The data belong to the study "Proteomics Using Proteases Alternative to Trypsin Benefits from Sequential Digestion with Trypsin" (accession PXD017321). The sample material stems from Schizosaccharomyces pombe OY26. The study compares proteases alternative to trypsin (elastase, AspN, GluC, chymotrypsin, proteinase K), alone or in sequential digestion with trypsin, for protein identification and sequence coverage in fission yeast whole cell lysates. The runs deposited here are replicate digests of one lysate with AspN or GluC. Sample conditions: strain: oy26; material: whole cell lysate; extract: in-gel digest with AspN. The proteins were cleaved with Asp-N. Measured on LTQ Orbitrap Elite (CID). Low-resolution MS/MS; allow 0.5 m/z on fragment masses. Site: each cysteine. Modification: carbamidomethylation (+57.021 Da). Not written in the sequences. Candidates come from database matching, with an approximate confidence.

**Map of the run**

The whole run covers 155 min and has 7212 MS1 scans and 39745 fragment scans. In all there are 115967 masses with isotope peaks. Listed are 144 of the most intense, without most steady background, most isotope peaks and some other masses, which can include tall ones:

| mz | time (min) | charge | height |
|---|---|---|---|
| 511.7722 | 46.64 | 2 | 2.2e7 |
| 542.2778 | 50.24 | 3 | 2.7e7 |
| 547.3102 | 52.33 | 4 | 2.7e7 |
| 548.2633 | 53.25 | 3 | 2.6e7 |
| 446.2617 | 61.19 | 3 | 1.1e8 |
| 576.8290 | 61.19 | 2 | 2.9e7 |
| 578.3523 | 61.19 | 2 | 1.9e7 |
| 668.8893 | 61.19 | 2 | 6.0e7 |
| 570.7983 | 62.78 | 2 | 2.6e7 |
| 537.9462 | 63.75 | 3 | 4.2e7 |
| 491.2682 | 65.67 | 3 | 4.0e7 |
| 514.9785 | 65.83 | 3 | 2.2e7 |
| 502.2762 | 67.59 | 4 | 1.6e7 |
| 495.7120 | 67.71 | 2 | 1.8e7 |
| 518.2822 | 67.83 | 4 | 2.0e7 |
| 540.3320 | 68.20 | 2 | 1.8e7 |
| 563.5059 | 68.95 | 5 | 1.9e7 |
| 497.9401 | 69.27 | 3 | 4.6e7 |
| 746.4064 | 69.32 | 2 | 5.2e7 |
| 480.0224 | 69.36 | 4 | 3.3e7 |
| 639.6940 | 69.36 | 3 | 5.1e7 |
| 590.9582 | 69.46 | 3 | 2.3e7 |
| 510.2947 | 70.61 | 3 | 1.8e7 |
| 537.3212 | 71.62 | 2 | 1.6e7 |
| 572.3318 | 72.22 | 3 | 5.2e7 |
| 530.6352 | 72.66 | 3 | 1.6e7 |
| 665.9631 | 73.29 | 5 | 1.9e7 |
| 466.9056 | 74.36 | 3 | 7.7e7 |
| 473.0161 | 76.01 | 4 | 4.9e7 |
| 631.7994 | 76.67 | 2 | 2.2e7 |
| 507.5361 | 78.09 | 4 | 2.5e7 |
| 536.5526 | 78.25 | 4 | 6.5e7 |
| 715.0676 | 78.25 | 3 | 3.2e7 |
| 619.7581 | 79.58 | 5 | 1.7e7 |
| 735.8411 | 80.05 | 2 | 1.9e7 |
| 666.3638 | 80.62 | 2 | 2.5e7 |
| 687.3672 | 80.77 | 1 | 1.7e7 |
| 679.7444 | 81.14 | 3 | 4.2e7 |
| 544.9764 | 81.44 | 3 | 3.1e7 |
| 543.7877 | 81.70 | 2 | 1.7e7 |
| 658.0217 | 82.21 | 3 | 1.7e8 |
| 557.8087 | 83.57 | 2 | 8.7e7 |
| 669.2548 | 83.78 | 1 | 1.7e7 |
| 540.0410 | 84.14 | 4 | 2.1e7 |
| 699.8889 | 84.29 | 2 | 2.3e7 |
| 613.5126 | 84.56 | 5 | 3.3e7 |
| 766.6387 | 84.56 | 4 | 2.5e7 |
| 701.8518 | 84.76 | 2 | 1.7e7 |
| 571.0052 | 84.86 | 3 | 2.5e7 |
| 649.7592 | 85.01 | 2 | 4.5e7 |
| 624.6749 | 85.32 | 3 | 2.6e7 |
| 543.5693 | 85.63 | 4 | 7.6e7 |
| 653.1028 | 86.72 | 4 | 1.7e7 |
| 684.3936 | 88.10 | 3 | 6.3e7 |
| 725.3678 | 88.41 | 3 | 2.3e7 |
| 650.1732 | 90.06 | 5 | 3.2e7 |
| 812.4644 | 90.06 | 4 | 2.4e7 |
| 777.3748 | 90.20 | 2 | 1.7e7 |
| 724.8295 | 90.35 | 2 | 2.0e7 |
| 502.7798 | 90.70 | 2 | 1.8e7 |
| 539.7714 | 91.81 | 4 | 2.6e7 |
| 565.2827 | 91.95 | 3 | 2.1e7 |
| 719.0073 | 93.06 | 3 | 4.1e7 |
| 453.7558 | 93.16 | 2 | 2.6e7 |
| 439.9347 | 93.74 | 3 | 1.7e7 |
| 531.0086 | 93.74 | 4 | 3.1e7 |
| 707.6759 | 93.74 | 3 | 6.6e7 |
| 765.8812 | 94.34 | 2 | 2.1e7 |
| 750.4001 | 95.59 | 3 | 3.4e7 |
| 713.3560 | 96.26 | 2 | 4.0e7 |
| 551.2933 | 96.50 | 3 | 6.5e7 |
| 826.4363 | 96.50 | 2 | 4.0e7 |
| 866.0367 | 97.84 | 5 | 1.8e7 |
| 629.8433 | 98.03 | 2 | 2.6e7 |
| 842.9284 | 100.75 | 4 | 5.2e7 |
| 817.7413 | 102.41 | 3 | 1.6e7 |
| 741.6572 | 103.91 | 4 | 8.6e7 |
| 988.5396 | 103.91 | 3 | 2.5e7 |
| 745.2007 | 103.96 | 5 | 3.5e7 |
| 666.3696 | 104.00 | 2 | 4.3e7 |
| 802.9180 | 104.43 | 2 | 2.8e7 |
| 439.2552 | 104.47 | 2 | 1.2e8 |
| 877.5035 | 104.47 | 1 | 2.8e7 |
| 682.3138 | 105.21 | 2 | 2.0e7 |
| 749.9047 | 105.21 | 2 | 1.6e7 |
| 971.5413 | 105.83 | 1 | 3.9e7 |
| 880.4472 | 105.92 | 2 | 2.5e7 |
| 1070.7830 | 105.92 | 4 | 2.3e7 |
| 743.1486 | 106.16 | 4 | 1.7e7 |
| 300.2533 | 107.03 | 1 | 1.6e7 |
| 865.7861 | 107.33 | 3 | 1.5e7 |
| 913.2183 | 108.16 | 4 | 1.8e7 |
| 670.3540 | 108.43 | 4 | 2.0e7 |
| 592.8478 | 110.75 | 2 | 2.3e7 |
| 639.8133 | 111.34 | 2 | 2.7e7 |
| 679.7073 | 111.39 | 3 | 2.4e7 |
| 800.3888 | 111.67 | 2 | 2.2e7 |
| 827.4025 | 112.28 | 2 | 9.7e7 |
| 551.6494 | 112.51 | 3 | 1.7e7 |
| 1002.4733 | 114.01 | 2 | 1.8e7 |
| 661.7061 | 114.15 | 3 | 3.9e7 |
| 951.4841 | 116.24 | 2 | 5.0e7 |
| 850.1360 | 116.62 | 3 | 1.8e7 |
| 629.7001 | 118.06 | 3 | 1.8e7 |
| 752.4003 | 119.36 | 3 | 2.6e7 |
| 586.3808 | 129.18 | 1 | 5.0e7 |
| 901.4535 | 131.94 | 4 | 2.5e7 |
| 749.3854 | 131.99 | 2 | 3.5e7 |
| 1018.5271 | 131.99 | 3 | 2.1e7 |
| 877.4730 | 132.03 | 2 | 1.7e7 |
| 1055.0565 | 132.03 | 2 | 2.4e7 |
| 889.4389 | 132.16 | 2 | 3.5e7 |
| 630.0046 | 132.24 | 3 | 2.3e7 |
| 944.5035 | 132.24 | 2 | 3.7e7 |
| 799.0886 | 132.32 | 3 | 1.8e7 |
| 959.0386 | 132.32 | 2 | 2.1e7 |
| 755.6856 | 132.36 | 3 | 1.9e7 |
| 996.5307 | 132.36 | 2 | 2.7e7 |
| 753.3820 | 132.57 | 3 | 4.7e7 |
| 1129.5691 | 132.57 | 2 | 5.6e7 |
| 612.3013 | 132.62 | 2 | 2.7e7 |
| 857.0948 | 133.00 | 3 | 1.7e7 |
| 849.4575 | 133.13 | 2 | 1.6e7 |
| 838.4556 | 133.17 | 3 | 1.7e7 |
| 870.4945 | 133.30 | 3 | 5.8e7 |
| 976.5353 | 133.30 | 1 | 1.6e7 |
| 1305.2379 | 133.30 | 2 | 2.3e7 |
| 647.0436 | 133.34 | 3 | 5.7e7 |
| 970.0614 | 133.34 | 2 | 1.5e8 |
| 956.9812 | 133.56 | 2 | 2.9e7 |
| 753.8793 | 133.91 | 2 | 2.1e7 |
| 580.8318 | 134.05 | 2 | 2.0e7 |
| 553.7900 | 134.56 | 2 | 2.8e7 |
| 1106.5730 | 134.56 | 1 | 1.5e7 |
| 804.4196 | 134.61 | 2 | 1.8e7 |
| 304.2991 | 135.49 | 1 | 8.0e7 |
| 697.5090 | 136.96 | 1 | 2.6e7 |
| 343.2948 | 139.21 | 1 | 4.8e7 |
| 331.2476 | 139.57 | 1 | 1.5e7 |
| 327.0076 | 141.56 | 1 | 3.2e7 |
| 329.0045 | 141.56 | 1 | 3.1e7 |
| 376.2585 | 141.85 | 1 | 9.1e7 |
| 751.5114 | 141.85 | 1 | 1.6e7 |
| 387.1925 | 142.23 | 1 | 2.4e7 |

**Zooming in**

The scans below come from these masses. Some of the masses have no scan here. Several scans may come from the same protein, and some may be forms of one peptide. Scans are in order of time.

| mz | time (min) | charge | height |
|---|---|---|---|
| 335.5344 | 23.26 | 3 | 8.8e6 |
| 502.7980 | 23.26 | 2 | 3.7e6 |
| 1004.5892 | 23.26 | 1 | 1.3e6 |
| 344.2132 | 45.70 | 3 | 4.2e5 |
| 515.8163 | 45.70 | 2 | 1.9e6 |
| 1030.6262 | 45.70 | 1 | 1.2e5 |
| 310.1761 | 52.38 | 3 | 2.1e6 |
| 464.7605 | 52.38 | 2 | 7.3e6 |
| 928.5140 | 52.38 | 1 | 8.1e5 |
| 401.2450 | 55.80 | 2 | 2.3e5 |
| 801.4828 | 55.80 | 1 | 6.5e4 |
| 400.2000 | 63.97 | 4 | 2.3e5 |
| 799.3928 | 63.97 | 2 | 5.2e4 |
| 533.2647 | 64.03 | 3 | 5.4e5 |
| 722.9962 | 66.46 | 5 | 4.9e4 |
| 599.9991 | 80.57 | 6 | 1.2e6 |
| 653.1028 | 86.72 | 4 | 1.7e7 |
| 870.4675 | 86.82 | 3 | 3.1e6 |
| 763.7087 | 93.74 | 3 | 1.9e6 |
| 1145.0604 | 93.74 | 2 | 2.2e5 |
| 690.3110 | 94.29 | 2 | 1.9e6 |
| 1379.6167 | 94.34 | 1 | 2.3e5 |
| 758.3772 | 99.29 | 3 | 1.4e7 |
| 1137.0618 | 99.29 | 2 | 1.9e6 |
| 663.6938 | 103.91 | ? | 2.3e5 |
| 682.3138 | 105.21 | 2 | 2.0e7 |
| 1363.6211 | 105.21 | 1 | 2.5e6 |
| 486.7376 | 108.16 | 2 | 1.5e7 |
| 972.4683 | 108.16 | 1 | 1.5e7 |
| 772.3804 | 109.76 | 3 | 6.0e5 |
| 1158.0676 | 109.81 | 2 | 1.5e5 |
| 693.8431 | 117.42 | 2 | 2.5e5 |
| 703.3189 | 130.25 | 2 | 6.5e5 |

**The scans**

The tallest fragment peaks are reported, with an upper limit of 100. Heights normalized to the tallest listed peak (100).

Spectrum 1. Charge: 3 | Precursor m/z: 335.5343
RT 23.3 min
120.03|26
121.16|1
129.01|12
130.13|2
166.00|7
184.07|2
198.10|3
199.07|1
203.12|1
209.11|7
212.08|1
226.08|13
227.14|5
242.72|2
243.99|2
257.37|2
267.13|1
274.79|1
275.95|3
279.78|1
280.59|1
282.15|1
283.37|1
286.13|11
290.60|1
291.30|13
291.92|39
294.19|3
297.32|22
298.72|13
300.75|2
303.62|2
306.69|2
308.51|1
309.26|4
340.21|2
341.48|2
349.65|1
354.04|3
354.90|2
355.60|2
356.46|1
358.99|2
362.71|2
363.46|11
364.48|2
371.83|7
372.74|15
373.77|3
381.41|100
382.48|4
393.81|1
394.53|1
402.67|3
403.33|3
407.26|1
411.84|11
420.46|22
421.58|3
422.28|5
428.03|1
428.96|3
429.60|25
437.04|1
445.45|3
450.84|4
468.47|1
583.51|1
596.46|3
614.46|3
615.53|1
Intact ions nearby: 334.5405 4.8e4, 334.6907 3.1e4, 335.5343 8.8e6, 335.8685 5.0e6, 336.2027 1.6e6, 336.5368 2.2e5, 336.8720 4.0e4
Peptide call: DKPNKKKF (prob. 99%)
Protein: Fructose-bisphosphate aldolase (fba1, P36580)
Marked peaks: 381.41 = y6++, 291.92 = b5++, 120.03 = F immonium, 297.32 = y7+++, 420.46 = b7++, 226.08 = b2-H2O, 166.00 = y1, 422.28 = y3, 294.19 = y2, 445.45 = y7++

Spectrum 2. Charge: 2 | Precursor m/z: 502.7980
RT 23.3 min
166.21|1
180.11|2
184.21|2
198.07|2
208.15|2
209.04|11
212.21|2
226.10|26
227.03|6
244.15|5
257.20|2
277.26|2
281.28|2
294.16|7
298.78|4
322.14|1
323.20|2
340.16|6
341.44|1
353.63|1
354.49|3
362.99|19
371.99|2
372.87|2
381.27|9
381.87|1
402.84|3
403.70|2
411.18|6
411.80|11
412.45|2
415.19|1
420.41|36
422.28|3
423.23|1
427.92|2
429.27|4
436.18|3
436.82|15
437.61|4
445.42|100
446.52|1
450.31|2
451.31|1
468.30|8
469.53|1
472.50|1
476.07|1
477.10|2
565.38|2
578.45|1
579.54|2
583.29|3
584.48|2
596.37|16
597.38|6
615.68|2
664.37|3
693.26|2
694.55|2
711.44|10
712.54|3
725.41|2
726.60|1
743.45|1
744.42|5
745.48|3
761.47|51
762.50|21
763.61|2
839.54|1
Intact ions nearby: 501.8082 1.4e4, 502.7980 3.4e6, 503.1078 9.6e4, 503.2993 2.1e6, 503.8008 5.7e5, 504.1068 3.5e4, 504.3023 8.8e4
The same neutral mass as scan 1, at another charge and at about the same time. Recurring here: that scan's b7++, y2, y3, y6++ and y7++.
Peptide call: DKPNKKKF (prob. 99%)
Protein: Fructose-bisphosphate aldolase (fba1, P36580)
Marked peaks: 445.42 = y7++, 761.47 = y6, 420.41 = b7++, 226.10 = b2-H2O, 762.50 = y6 isotope, 711.44 = b6, 381.27 = y6++, 294.16 = y2, 244.15 = b2, 744.42 = y6-NH3, 583.29 = b5, 422.28 = y3, 745.48 = y6-NH3 isotope, 712.54 = b6 isotope, 664.37 = y5, 565.38 = b5-H2O, 277.26 = y2-NH3

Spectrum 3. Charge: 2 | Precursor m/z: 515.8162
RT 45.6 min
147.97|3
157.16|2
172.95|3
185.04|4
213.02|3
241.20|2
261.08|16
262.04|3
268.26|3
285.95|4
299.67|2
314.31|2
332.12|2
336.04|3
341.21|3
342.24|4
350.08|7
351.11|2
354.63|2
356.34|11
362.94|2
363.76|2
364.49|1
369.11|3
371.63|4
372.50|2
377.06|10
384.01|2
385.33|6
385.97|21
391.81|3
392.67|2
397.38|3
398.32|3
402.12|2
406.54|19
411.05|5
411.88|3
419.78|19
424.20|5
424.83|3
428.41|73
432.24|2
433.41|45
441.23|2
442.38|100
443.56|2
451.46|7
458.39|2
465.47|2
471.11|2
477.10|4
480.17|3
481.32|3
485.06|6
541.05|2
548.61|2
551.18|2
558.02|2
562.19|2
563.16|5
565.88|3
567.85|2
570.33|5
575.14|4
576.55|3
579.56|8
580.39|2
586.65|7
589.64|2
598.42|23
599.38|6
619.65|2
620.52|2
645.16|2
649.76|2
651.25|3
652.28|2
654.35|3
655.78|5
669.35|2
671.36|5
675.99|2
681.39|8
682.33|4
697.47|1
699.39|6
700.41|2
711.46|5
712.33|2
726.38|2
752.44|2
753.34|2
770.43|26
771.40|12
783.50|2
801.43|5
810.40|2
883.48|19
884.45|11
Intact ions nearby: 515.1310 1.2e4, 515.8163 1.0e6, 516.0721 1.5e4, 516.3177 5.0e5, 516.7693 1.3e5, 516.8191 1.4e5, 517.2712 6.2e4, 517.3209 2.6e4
Peptide call: TKRVLTALE (prob. 99%)
Protein: Fructose-bisphosphate aldolase (fba1, P36580)
Marked peaks: 442.38 = b8++, 433.41 = y4, 770.43 = b7, 598.42 = b5, 385.97 = b3 or b7++, 883.48 = b8, 261.08 = y2, 771.40 = b7 isotope, 884.45 = b8 isotope, 681.39 = b6-H2O, 599.38 = b5 isotope, 699.39 = b6, 801.43 = y7, 147.97 = y1, 213.02 = b2-NH3, 369.11 = b3-NH3, 700.41 = b6 isotope

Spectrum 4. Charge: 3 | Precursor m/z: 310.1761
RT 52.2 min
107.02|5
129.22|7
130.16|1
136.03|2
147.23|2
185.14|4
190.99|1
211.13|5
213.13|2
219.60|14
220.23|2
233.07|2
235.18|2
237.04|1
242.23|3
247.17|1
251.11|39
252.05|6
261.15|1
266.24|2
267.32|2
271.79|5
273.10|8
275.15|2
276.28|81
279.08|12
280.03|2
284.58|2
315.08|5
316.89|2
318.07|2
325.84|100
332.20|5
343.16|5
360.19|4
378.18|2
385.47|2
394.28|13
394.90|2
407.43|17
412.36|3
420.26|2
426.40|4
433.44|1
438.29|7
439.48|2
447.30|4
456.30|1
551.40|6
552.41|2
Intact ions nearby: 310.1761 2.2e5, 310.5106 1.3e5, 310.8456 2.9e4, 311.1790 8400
Peptide call: DYVLKYK (prob. 98%)
Protein: Fructose-bisphosphate aldolase (fba1, P36580)
Marked peaks: 325.84 = y5++, 276.28 = y4++, 251.11 = a2, 407.43 = y6++, 219.60 = y3++, 279.08 = b2, 438.29 = y3, 551.40 = y4, 360.19 = b3-H2O, 378.18 = b3, 552.41 = y4 isotope, 439.48 = y3 isotope

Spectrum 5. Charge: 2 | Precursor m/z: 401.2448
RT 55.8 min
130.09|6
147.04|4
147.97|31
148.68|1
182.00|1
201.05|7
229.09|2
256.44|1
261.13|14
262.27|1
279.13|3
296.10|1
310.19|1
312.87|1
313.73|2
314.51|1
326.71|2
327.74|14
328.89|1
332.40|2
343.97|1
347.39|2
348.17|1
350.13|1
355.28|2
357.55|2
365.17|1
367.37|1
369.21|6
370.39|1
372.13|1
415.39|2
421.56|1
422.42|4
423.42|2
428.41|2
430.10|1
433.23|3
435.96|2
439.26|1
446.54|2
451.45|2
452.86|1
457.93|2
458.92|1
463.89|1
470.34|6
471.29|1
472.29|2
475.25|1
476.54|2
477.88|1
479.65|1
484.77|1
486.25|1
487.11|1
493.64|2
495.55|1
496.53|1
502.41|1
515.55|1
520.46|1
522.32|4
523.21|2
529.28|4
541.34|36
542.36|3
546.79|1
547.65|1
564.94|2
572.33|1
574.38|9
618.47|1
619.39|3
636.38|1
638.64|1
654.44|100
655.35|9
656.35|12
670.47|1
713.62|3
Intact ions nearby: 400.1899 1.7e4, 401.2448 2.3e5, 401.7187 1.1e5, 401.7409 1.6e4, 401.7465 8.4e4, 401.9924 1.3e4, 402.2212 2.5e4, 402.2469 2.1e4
Compared with scan 3, this peptide measures about 229.14 Da lighter. Shared peaks include scan 3's y1, y2 and y4. Shifted by that mass, divided by the ion's charge: scan 3's b5 to 369.21 (b3 here), b6 to 470.34 (b4 here), b7 to 541.34 (b5 here), b8 to 654.44 (b6 here), b8++ to 327.74 (b6++ here).
Peptide call: RVLTALE (prob. 90%); alternatively SIRIALE (prob. 5%)
Protein: Fructose-bisphosphate aldolase (fba1, P36580)
Marked peaks (first sequence): 654.44 = b6, 541.34 = b5, 147.97 = y1, 261.13 = y2, 327.74 = b6++, 655.35 = b6 isotope, 130.09 = y1-H2O, 470.34 = b4, 369.21 = b3, 433.23 = y4, 542.36 = b5 isotope, 471.29 = b4 isotope, 370.39 = b3 isotope

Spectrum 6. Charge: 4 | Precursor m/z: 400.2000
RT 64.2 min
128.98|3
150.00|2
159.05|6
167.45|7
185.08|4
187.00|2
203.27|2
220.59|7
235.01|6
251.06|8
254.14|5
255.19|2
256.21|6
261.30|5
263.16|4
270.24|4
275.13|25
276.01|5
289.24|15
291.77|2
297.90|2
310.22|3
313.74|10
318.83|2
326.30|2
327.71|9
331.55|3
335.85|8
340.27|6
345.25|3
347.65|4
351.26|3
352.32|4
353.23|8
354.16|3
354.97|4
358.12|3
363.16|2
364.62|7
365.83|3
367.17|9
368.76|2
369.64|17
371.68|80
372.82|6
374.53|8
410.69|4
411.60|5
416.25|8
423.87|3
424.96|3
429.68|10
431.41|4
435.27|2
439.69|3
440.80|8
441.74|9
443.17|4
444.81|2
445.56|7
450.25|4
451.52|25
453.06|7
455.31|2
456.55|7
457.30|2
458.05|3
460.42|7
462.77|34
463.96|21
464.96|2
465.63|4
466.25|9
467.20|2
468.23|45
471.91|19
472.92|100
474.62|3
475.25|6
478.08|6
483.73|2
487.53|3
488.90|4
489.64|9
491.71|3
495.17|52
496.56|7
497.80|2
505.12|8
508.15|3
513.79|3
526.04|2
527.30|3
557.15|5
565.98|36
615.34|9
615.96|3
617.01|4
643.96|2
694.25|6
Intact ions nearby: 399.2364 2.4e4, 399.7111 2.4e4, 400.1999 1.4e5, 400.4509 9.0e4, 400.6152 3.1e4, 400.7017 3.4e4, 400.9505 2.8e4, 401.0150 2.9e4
Peptide call: DPRVWIHEGEKTM (prob. 99%)
Protein: Fructose-bisphosphate aldolase (fba1, P36580)
Marked peaks: 472.92 = y8++, 495.17 = y12+++, 468.23 = b4, 565.98 = y9++, 462.77 = y11+++, 327.71 = b5++, 615.34 = y10++, 251.06 = y2, 694.25 = y6, 159.05 = W immonium, 150.00 = y1

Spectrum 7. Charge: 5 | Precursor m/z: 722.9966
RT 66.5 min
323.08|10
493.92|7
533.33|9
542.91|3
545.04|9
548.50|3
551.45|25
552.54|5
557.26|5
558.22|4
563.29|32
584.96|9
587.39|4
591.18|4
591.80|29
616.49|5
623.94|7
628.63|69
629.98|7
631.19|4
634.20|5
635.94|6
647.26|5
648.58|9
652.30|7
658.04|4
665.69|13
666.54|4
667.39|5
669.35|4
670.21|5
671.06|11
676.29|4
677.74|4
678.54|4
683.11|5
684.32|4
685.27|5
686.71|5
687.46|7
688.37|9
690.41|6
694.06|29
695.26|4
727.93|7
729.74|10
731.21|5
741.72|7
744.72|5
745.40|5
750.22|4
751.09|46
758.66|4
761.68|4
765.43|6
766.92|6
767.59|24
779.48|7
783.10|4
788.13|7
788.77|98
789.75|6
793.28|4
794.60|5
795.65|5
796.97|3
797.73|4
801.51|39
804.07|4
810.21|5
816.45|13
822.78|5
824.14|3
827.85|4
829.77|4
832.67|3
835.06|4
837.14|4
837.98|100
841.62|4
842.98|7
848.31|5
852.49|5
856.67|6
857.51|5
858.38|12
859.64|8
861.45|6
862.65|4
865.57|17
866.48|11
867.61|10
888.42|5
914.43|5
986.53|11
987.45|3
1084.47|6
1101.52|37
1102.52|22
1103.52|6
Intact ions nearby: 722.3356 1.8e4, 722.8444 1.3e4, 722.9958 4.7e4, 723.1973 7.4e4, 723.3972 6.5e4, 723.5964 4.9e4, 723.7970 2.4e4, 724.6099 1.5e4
Peptide call: DKPNKKKFDPRVWIHEGEKTM(ox)TKRVLTALE (prob. 65%)
Protein: Fructose-bisphosphate aldolase (fba1, P36580), if the peptide is right
Marked peaks: 801.51 = y7, 1101.52 = b9, 551.45 = b9++, 1102.52 = b9 isotope, 986.53 = b8 or y17++, 323.08 = b3-H2O

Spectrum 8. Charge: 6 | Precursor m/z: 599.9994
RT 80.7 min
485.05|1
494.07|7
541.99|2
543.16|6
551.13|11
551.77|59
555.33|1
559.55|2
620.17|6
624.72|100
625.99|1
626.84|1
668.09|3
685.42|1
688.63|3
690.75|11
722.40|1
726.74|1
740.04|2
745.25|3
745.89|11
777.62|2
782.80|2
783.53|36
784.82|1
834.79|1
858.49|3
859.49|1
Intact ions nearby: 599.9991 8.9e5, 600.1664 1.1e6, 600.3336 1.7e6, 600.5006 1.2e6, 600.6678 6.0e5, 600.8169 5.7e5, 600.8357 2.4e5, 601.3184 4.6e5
Peptide call: DKPNKKKFDPRVWIHEGEKTMTKRVLTALE (prob. 35%)
Protein: Fructose-bisphosphate aldolase (fba1, P36580), if the peptide is right
Marked peaks: 551.77 = b9++, 783.53 = y7-H2O, 494.07 = b8++

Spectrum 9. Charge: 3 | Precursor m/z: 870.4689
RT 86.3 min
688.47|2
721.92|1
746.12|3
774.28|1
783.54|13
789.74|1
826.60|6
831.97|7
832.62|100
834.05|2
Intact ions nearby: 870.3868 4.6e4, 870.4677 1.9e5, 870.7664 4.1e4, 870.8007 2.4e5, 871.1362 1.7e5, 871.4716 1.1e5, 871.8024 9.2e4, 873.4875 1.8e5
Peptide call: DPRVWIHEGEKTMTKRVLTALE (prob. 60%)
Protein: Fructose-bisphosphate aldolase (fba1, P36580), if the peptide is right
Marked peaks: 783.54 = y7-H2O, 831.97 = b14-H2O++

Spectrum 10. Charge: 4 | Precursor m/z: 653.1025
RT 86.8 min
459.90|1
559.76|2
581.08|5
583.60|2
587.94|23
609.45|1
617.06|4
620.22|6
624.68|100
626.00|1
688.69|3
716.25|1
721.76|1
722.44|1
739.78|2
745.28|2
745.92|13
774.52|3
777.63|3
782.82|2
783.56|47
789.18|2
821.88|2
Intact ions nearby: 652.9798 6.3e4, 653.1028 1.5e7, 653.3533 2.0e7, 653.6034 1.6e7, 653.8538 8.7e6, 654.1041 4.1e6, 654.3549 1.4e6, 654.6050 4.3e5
Peptide call: DPRVWIHEGEKTMTKRVLTALE (prob. 45%)
Protein: Fructose-bisphosphate aldolase (fba1, P36580), if the peptide is right
Marked peaks: 783.56 = y7-H2O or b20+++

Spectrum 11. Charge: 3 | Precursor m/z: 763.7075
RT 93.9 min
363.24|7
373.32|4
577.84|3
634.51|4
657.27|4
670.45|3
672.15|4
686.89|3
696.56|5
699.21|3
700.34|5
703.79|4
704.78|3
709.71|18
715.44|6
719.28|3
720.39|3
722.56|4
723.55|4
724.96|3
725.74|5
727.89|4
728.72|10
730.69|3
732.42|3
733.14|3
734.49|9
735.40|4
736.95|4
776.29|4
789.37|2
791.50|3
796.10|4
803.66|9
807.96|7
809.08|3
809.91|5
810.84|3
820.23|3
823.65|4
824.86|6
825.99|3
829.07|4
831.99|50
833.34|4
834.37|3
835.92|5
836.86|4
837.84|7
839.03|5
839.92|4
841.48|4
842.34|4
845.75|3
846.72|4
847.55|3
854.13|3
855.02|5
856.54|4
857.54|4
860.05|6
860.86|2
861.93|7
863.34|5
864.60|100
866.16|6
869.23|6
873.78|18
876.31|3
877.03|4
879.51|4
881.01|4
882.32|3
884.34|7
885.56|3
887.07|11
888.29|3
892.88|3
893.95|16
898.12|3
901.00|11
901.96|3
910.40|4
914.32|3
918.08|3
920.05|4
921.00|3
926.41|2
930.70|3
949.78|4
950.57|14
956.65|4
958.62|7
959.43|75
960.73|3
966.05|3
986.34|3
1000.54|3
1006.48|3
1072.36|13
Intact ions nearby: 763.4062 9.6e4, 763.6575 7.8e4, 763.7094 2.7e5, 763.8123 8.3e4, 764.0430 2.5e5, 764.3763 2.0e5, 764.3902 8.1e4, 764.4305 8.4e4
Peptide call: DYVLKYKDYLM(ox)TPVGNPEGA (prob. 98%)
Protein: Fructose-bisphosphate aldolase (fba1, P36580)
Marked peaks: 864.60 = b14-H2O++, 959.43 = b16++, 873.78 = b14++, 1072.36 = b18++, 734.49 = b19+++, 841.48 = y9

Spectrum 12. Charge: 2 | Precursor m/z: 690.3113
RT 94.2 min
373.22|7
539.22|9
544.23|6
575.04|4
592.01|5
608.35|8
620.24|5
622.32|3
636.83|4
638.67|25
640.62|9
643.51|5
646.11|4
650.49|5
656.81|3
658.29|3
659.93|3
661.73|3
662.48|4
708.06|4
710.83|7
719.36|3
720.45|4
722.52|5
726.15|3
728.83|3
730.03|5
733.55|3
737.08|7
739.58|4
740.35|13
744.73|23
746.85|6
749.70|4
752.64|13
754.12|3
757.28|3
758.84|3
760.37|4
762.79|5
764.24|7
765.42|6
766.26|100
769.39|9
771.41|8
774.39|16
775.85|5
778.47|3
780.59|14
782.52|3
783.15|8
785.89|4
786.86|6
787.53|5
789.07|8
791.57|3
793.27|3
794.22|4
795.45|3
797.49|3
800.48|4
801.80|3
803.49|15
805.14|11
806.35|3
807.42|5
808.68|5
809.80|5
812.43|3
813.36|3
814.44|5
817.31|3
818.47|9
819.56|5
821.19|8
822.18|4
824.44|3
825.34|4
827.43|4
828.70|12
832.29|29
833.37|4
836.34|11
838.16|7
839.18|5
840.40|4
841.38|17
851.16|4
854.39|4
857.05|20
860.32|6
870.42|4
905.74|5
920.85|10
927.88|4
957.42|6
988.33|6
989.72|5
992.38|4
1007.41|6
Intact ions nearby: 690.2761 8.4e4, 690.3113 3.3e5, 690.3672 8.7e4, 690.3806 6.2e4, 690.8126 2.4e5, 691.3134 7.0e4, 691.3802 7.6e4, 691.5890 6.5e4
Peptide call: DYLM(ox)TPVGNPEGA (prob. 90%)
Protein: Fructose-bisphosphate aldolase (fba1, P36580)
Marked peaks: 841.38 = y9, 740.35 = y8, 836.34 = b7, 818.47 = b7-H2O, 539.22 = b4, 373.22 = y4, 1007.41 = b9, 544.23 = y6, 819.56 = b7-H2O isotope, 622.32 = b5-H2O

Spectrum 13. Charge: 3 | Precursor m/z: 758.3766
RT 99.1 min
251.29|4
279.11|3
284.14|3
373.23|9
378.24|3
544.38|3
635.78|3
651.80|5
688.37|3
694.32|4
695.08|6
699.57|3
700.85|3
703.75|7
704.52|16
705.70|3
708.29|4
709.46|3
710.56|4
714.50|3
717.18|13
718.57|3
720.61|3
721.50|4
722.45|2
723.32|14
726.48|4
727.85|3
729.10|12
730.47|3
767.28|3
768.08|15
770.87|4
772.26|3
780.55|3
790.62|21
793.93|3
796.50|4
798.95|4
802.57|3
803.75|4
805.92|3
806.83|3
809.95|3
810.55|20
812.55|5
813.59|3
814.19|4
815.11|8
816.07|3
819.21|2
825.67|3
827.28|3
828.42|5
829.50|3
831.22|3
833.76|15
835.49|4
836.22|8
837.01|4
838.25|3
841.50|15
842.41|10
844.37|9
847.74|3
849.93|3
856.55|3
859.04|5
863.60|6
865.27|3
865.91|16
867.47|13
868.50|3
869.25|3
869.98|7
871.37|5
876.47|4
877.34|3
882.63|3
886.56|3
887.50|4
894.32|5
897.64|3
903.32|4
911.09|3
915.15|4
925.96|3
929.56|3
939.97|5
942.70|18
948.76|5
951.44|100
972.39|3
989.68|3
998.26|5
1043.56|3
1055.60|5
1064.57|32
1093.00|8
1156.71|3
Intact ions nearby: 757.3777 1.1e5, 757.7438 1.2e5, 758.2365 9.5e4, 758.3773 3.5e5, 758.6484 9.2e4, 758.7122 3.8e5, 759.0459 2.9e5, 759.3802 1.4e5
Compared with scan 11, the neutral mass is about 15.99 Da lighter. Shared peaks include that scan's y9. Moved by the same mass, divided by the ion's charge: scan 11's b14++ to 865.91, b16++ to 951.44, b19+++ to 729.10.
Peptide call: DYVLKYKDYLMTPVGNPEGA (prob. 99%)
Protein: Fructose-bisphosphate aldolase (fba1, P36580)
Marked peaks: 951.44 = b16++, 865.91 = b14++, 841.50 = y9, 723.32 = y8-NH3, 717.18 = b11++, 729.10 = b19+++, 842.41 = y9 isotope, 373.23 = y4, 378.24 = b3, 972.39 = y10, 279.11 = b2

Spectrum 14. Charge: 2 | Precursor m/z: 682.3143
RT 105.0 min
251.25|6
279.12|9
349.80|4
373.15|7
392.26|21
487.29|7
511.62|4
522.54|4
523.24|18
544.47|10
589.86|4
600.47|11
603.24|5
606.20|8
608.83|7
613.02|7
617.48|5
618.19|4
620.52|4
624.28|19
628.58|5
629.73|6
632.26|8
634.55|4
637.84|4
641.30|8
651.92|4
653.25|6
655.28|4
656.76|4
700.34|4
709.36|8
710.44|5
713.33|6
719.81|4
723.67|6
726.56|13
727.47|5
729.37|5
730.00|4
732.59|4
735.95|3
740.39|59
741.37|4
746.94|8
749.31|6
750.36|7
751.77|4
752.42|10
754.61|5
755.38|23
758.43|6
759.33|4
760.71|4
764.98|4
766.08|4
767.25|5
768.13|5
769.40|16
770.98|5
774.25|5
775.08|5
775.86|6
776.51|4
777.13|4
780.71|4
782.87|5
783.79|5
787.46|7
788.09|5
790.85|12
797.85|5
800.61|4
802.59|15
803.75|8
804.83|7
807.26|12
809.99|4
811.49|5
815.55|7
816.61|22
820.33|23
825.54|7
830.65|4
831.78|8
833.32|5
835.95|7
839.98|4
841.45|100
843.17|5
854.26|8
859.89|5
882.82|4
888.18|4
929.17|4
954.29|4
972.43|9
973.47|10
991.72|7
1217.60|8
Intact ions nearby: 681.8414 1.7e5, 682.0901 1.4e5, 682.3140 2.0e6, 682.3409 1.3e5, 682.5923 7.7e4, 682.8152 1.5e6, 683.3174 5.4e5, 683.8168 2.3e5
Relative to scan 12, the neutral mass is about 15.99 Da lighter. Shared peaks include scan 12's y4, y8 and y9. Shifted by that mass: that scan's b4 to 523.24, b7 to 820.33.
Peptide call: DYLMTPVGNPEGA (prob. 99%)
Protein: Fructose-bisphosphate aldolase (fba1, P36580)
Marked peaks: 841.45 = y9, 740.39 = y8, 820.33 = b7, 392.26 = b3, 624.28 = b5, 523.24 = b4, 973.47 = b9-H2O, 279.12 = b2, 972.43 = y10, 606.20 = b5-H2O, 1217.60 = b11, 373.15 = y4, 487.29 = y5, 741.37 = y8 isotope

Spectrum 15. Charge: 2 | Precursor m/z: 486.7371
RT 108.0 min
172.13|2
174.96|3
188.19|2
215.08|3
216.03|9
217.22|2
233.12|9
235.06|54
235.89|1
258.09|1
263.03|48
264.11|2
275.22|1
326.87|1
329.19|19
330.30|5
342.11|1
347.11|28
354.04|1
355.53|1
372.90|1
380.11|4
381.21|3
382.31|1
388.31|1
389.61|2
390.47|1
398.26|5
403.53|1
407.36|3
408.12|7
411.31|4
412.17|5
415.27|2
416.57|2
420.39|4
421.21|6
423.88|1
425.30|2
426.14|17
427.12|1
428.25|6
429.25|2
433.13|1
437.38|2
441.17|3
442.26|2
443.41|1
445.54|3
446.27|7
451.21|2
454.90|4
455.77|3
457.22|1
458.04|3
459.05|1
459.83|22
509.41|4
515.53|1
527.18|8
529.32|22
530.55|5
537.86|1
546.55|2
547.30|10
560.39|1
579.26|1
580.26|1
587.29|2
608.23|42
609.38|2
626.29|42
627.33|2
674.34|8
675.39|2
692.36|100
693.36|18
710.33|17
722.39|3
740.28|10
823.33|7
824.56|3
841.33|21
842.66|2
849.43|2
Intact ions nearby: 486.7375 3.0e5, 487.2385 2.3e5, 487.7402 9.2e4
Peptide call: DFYTVNTL (prob. 99%)
Protein: Fructose-bisphosphate aldolase (fba1, P36580)
Marked peaks: 692.36 = y6-H2O, 235.06 = a2, 263.03 = b2, 626.29 = b5, 608.23 = b5-H2O, 347.11 = y3, 529.32 = y5-H2O, 841.33 = b7, 329.19 = y3-H2O, 710.33 = y6, 426.14 = b3, 547.30 = y5, 740.28 = b6, 233.12 = y2, 527.18 = b4, 823.33 = b7-H2O, 408.12 = b3-H2O, 446.27 = y4, 428.25 = y4-H2O, 398.26 = a3, 215.08 = y2-H2O, 609.38 = b5-H2O isotope, 627.33 = b5 isotope, 427.12 = b3 isotope

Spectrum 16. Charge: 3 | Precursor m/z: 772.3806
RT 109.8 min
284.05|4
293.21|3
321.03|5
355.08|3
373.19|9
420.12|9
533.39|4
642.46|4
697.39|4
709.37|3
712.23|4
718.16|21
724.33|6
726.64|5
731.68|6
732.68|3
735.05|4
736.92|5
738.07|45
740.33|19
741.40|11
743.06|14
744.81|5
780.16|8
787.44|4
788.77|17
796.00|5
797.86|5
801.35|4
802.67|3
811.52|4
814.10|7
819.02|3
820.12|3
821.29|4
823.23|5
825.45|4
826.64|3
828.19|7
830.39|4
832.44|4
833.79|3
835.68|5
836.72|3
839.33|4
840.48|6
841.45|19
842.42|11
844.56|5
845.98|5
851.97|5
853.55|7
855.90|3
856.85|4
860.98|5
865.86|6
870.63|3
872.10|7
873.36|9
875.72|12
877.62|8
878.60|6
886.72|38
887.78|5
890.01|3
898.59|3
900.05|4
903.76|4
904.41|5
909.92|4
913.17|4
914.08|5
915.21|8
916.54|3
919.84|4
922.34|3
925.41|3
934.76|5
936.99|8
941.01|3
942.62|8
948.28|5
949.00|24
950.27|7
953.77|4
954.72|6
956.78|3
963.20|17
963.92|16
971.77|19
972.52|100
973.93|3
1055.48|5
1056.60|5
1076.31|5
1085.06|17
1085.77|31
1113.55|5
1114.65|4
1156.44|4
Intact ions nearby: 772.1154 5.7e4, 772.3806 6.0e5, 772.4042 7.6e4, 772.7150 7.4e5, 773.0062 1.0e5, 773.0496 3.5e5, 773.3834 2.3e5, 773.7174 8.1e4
Against scan 13, this peptide measures about 42.01 Da heavier. The peaks in common include that scan's y4, y9 and y10. Moved by the same mass, divided by the ion's charge: scan 13's b2 to 321.03, b3 to 420.12, b11++ to 738.07, b14++ to 886.72, b19+++ to 743.06.
Peptide call: (ac)-DYVLKYKDYLMTPVGNPEGA (prob. 85%)
Protein: Fructose-bisphosphate aldolase (fba1, P36580)
Marked peaks: 972.52 = y10, 738.07 = b11++, 886.72 = b14++, 841.45 = y9, 971.77 = b16++, 740.33 = y8, 1085.06 = b18++, 788.77 = b12++, 963.20 = b16-H2O++, 743.06 = b19+++, 842.42 = y9 isotope, 741.40 = y8 isotope, 373.19 = y4, 420.12 = b3, 877.62 = b14-H2O++, 915.21 = b15++, 321.03 = b2, 533.39 = b4

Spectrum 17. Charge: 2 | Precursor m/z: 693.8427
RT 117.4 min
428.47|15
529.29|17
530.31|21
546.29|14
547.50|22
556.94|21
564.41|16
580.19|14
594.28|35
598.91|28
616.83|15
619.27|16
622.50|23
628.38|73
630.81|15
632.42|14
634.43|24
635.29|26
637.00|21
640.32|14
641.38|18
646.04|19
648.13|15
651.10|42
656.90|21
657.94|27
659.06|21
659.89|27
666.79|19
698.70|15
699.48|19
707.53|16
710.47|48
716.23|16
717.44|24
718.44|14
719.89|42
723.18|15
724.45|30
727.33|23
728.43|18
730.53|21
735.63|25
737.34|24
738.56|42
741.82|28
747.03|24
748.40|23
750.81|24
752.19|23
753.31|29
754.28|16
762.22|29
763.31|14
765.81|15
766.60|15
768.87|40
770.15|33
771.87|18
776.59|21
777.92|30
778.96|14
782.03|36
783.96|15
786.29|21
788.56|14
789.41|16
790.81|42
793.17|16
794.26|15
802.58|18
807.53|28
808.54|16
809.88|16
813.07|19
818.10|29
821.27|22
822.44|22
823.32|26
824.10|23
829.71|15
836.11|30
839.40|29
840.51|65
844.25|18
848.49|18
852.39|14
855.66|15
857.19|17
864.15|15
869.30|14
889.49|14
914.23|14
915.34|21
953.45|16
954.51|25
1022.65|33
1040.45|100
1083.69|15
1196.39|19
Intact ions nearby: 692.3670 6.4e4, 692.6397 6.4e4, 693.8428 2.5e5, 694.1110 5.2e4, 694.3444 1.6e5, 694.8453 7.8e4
Peptide call: TALEDFYTVNTL (prob. 45%)
Protein: Fructose-bisphosphate aldolase (fba1, P36580), if the peptide is right
Marked peaks: 1040.45 = b9, 840.51 = b7, 710.47 = y6, 1022.65 = b9-H2O, 547.50 = y5, 530.31 = b5

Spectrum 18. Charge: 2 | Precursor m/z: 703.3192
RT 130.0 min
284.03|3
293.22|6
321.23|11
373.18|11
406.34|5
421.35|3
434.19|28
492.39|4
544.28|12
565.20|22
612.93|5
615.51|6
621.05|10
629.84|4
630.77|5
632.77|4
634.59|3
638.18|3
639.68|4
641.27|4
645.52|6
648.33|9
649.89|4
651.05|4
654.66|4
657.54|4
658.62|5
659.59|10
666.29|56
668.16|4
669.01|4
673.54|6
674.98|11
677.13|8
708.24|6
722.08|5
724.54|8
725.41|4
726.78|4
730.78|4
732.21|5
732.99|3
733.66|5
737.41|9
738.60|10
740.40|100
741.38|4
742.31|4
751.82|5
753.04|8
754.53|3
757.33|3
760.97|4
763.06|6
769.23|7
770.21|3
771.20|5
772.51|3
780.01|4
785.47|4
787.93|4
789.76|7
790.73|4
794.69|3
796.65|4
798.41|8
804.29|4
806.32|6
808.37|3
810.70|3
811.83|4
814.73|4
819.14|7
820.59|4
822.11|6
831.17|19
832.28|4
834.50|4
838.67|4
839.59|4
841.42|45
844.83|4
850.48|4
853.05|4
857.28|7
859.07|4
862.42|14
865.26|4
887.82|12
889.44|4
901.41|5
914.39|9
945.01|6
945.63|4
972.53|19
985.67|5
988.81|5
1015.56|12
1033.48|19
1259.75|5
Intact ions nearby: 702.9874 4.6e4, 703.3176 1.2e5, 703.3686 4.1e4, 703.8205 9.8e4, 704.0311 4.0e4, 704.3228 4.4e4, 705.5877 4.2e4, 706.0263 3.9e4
Relative to scan 14, the neutral mass is about 42.01 Da heavier. Shared peaks include that scan's y4, y8, y9 and y10. Shifted by that mass: that scan's b2 to 321.23, b3 to 434.19, b4 to 565.20, b5 to 666.29, b7 to 862.42.
Peptide call: (ac)-DYLMTPVGNPEGA (prob. 90%)
Protein: Fructose-bisphosphate aldolase (fba1, P36580)
Marked peaks: 740.40 = y8, 666.29 = b5, 841.42 = y9, 434.19 = b3, 565.20 = b4, 972.53 = y10, 1033.48 = b9, 862.42 = b7, 544.28 = y6, 1015.56 = b9-H2O, 373.18 = y4, 321.23 = b2, 648.33 = b5-H2O, 293.22 = a2, 901.41 = b8-H2O, 741.38 = y8 isotope

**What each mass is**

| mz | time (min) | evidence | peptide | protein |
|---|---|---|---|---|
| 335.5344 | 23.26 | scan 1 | DKPNKKKF | fba1 |
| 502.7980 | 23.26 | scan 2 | DKPNKKKF | fba1 |
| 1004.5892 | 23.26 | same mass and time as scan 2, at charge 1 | DKPNKKKF | fba1 |
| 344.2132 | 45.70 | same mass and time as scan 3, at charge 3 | TKRVLTALE | fba1 |
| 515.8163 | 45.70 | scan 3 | TKRVLTALE | fba1 |
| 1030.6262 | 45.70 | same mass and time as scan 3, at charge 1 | TKRVLTALE | fba1 |
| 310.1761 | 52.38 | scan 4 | DYVLKYK | fba1 |
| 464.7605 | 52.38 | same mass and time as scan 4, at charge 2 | DYVLKYK | fba1 |
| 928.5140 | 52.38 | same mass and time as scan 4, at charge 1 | DYVLKYK | fba1 |
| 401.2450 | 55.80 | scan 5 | RVLTALE | fba1 |
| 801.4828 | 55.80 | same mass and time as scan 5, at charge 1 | RVLTALE | fba1 |
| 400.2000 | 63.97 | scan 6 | DPRVWIHEGEKTM | fba1 |
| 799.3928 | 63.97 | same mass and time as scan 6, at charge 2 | DPRVWIHEGEKTM | fba1 |
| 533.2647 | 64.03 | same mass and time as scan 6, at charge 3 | DPRVWIHEGEKTM | fba1 |
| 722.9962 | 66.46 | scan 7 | DKPNKKKFDPRVWIHEGEKTM(ox)TKRVLTALE (uncertain) | fba1, if the peptide is right |
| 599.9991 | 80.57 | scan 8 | DKPNKKKFDPRVWIHEGEKTMTKRVLTALE (only a guess) | fba1, if the peptide is right |
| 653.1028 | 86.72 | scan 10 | DPRVWIHEGEKTMTKRVLTALE (only a guess) | fba1, if the peptide is right |
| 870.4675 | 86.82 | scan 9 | DPRVWIHEGEKTMTKRVLTALE (uncertain) | fba1, if the peptide is right |
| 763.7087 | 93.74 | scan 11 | DYVLKYKDYLM(ox)TPVGNPEGA | fba1 |
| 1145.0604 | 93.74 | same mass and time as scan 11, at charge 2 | DYVLKYKDYLM(ox)TPVGNPEGA | fba1 |
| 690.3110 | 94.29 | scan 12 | DYLM(ox)TPVGNPEGA | fba1 |
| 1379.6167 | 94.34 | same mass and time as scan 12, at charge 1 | DYLM(ox)TPVGNPEGA | fba1 |
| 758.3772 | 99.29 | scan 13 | DYVLKYKDYLMTPVGNPEGA | fba1 |
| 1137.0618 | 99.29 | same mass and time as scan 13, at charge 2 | DYVLKYKDYLMTPVGNPEGA | fba1 |
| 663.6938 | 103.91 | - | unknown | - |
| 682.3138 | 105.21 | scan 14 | DYLMTPVGNPEGA | fba1 |
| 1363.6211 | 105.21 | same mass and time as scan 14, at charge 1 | DYLMTPVGNPEGA | fba1 |
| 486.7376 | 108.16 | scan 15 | DFYTVNTL | fba1 |
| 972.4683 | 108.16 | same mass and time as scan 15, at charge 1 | DFYTVNTL | fba1 |
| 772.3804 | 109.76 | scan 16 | (ac)-DYVLKYKDYLMTPVGNPEGA | fba1 |
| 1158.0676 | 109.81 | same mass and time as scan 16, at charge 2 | (ac)-DYVLKYKDYLMTPVGNPEGA | fba1 |
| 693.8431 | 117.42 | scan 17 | TALEDFYTVNTL (only a guess) | fba1, if the peptide is right |
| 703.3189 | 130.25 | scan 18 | (ac)-DYLMTPVGNPEGA | fba1 |

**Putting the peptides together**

- Scans 1, 2, 3, 4, 5, 6, 11, 12, 13, 14, 15, 16 and 18: 8 peptides of Fructose-bisphosphate aldolase (fba1, P36580). These scans cover residues 301-358 of its 358 residues. Scans 7, 8, 9, 10 and 17 may belong here too.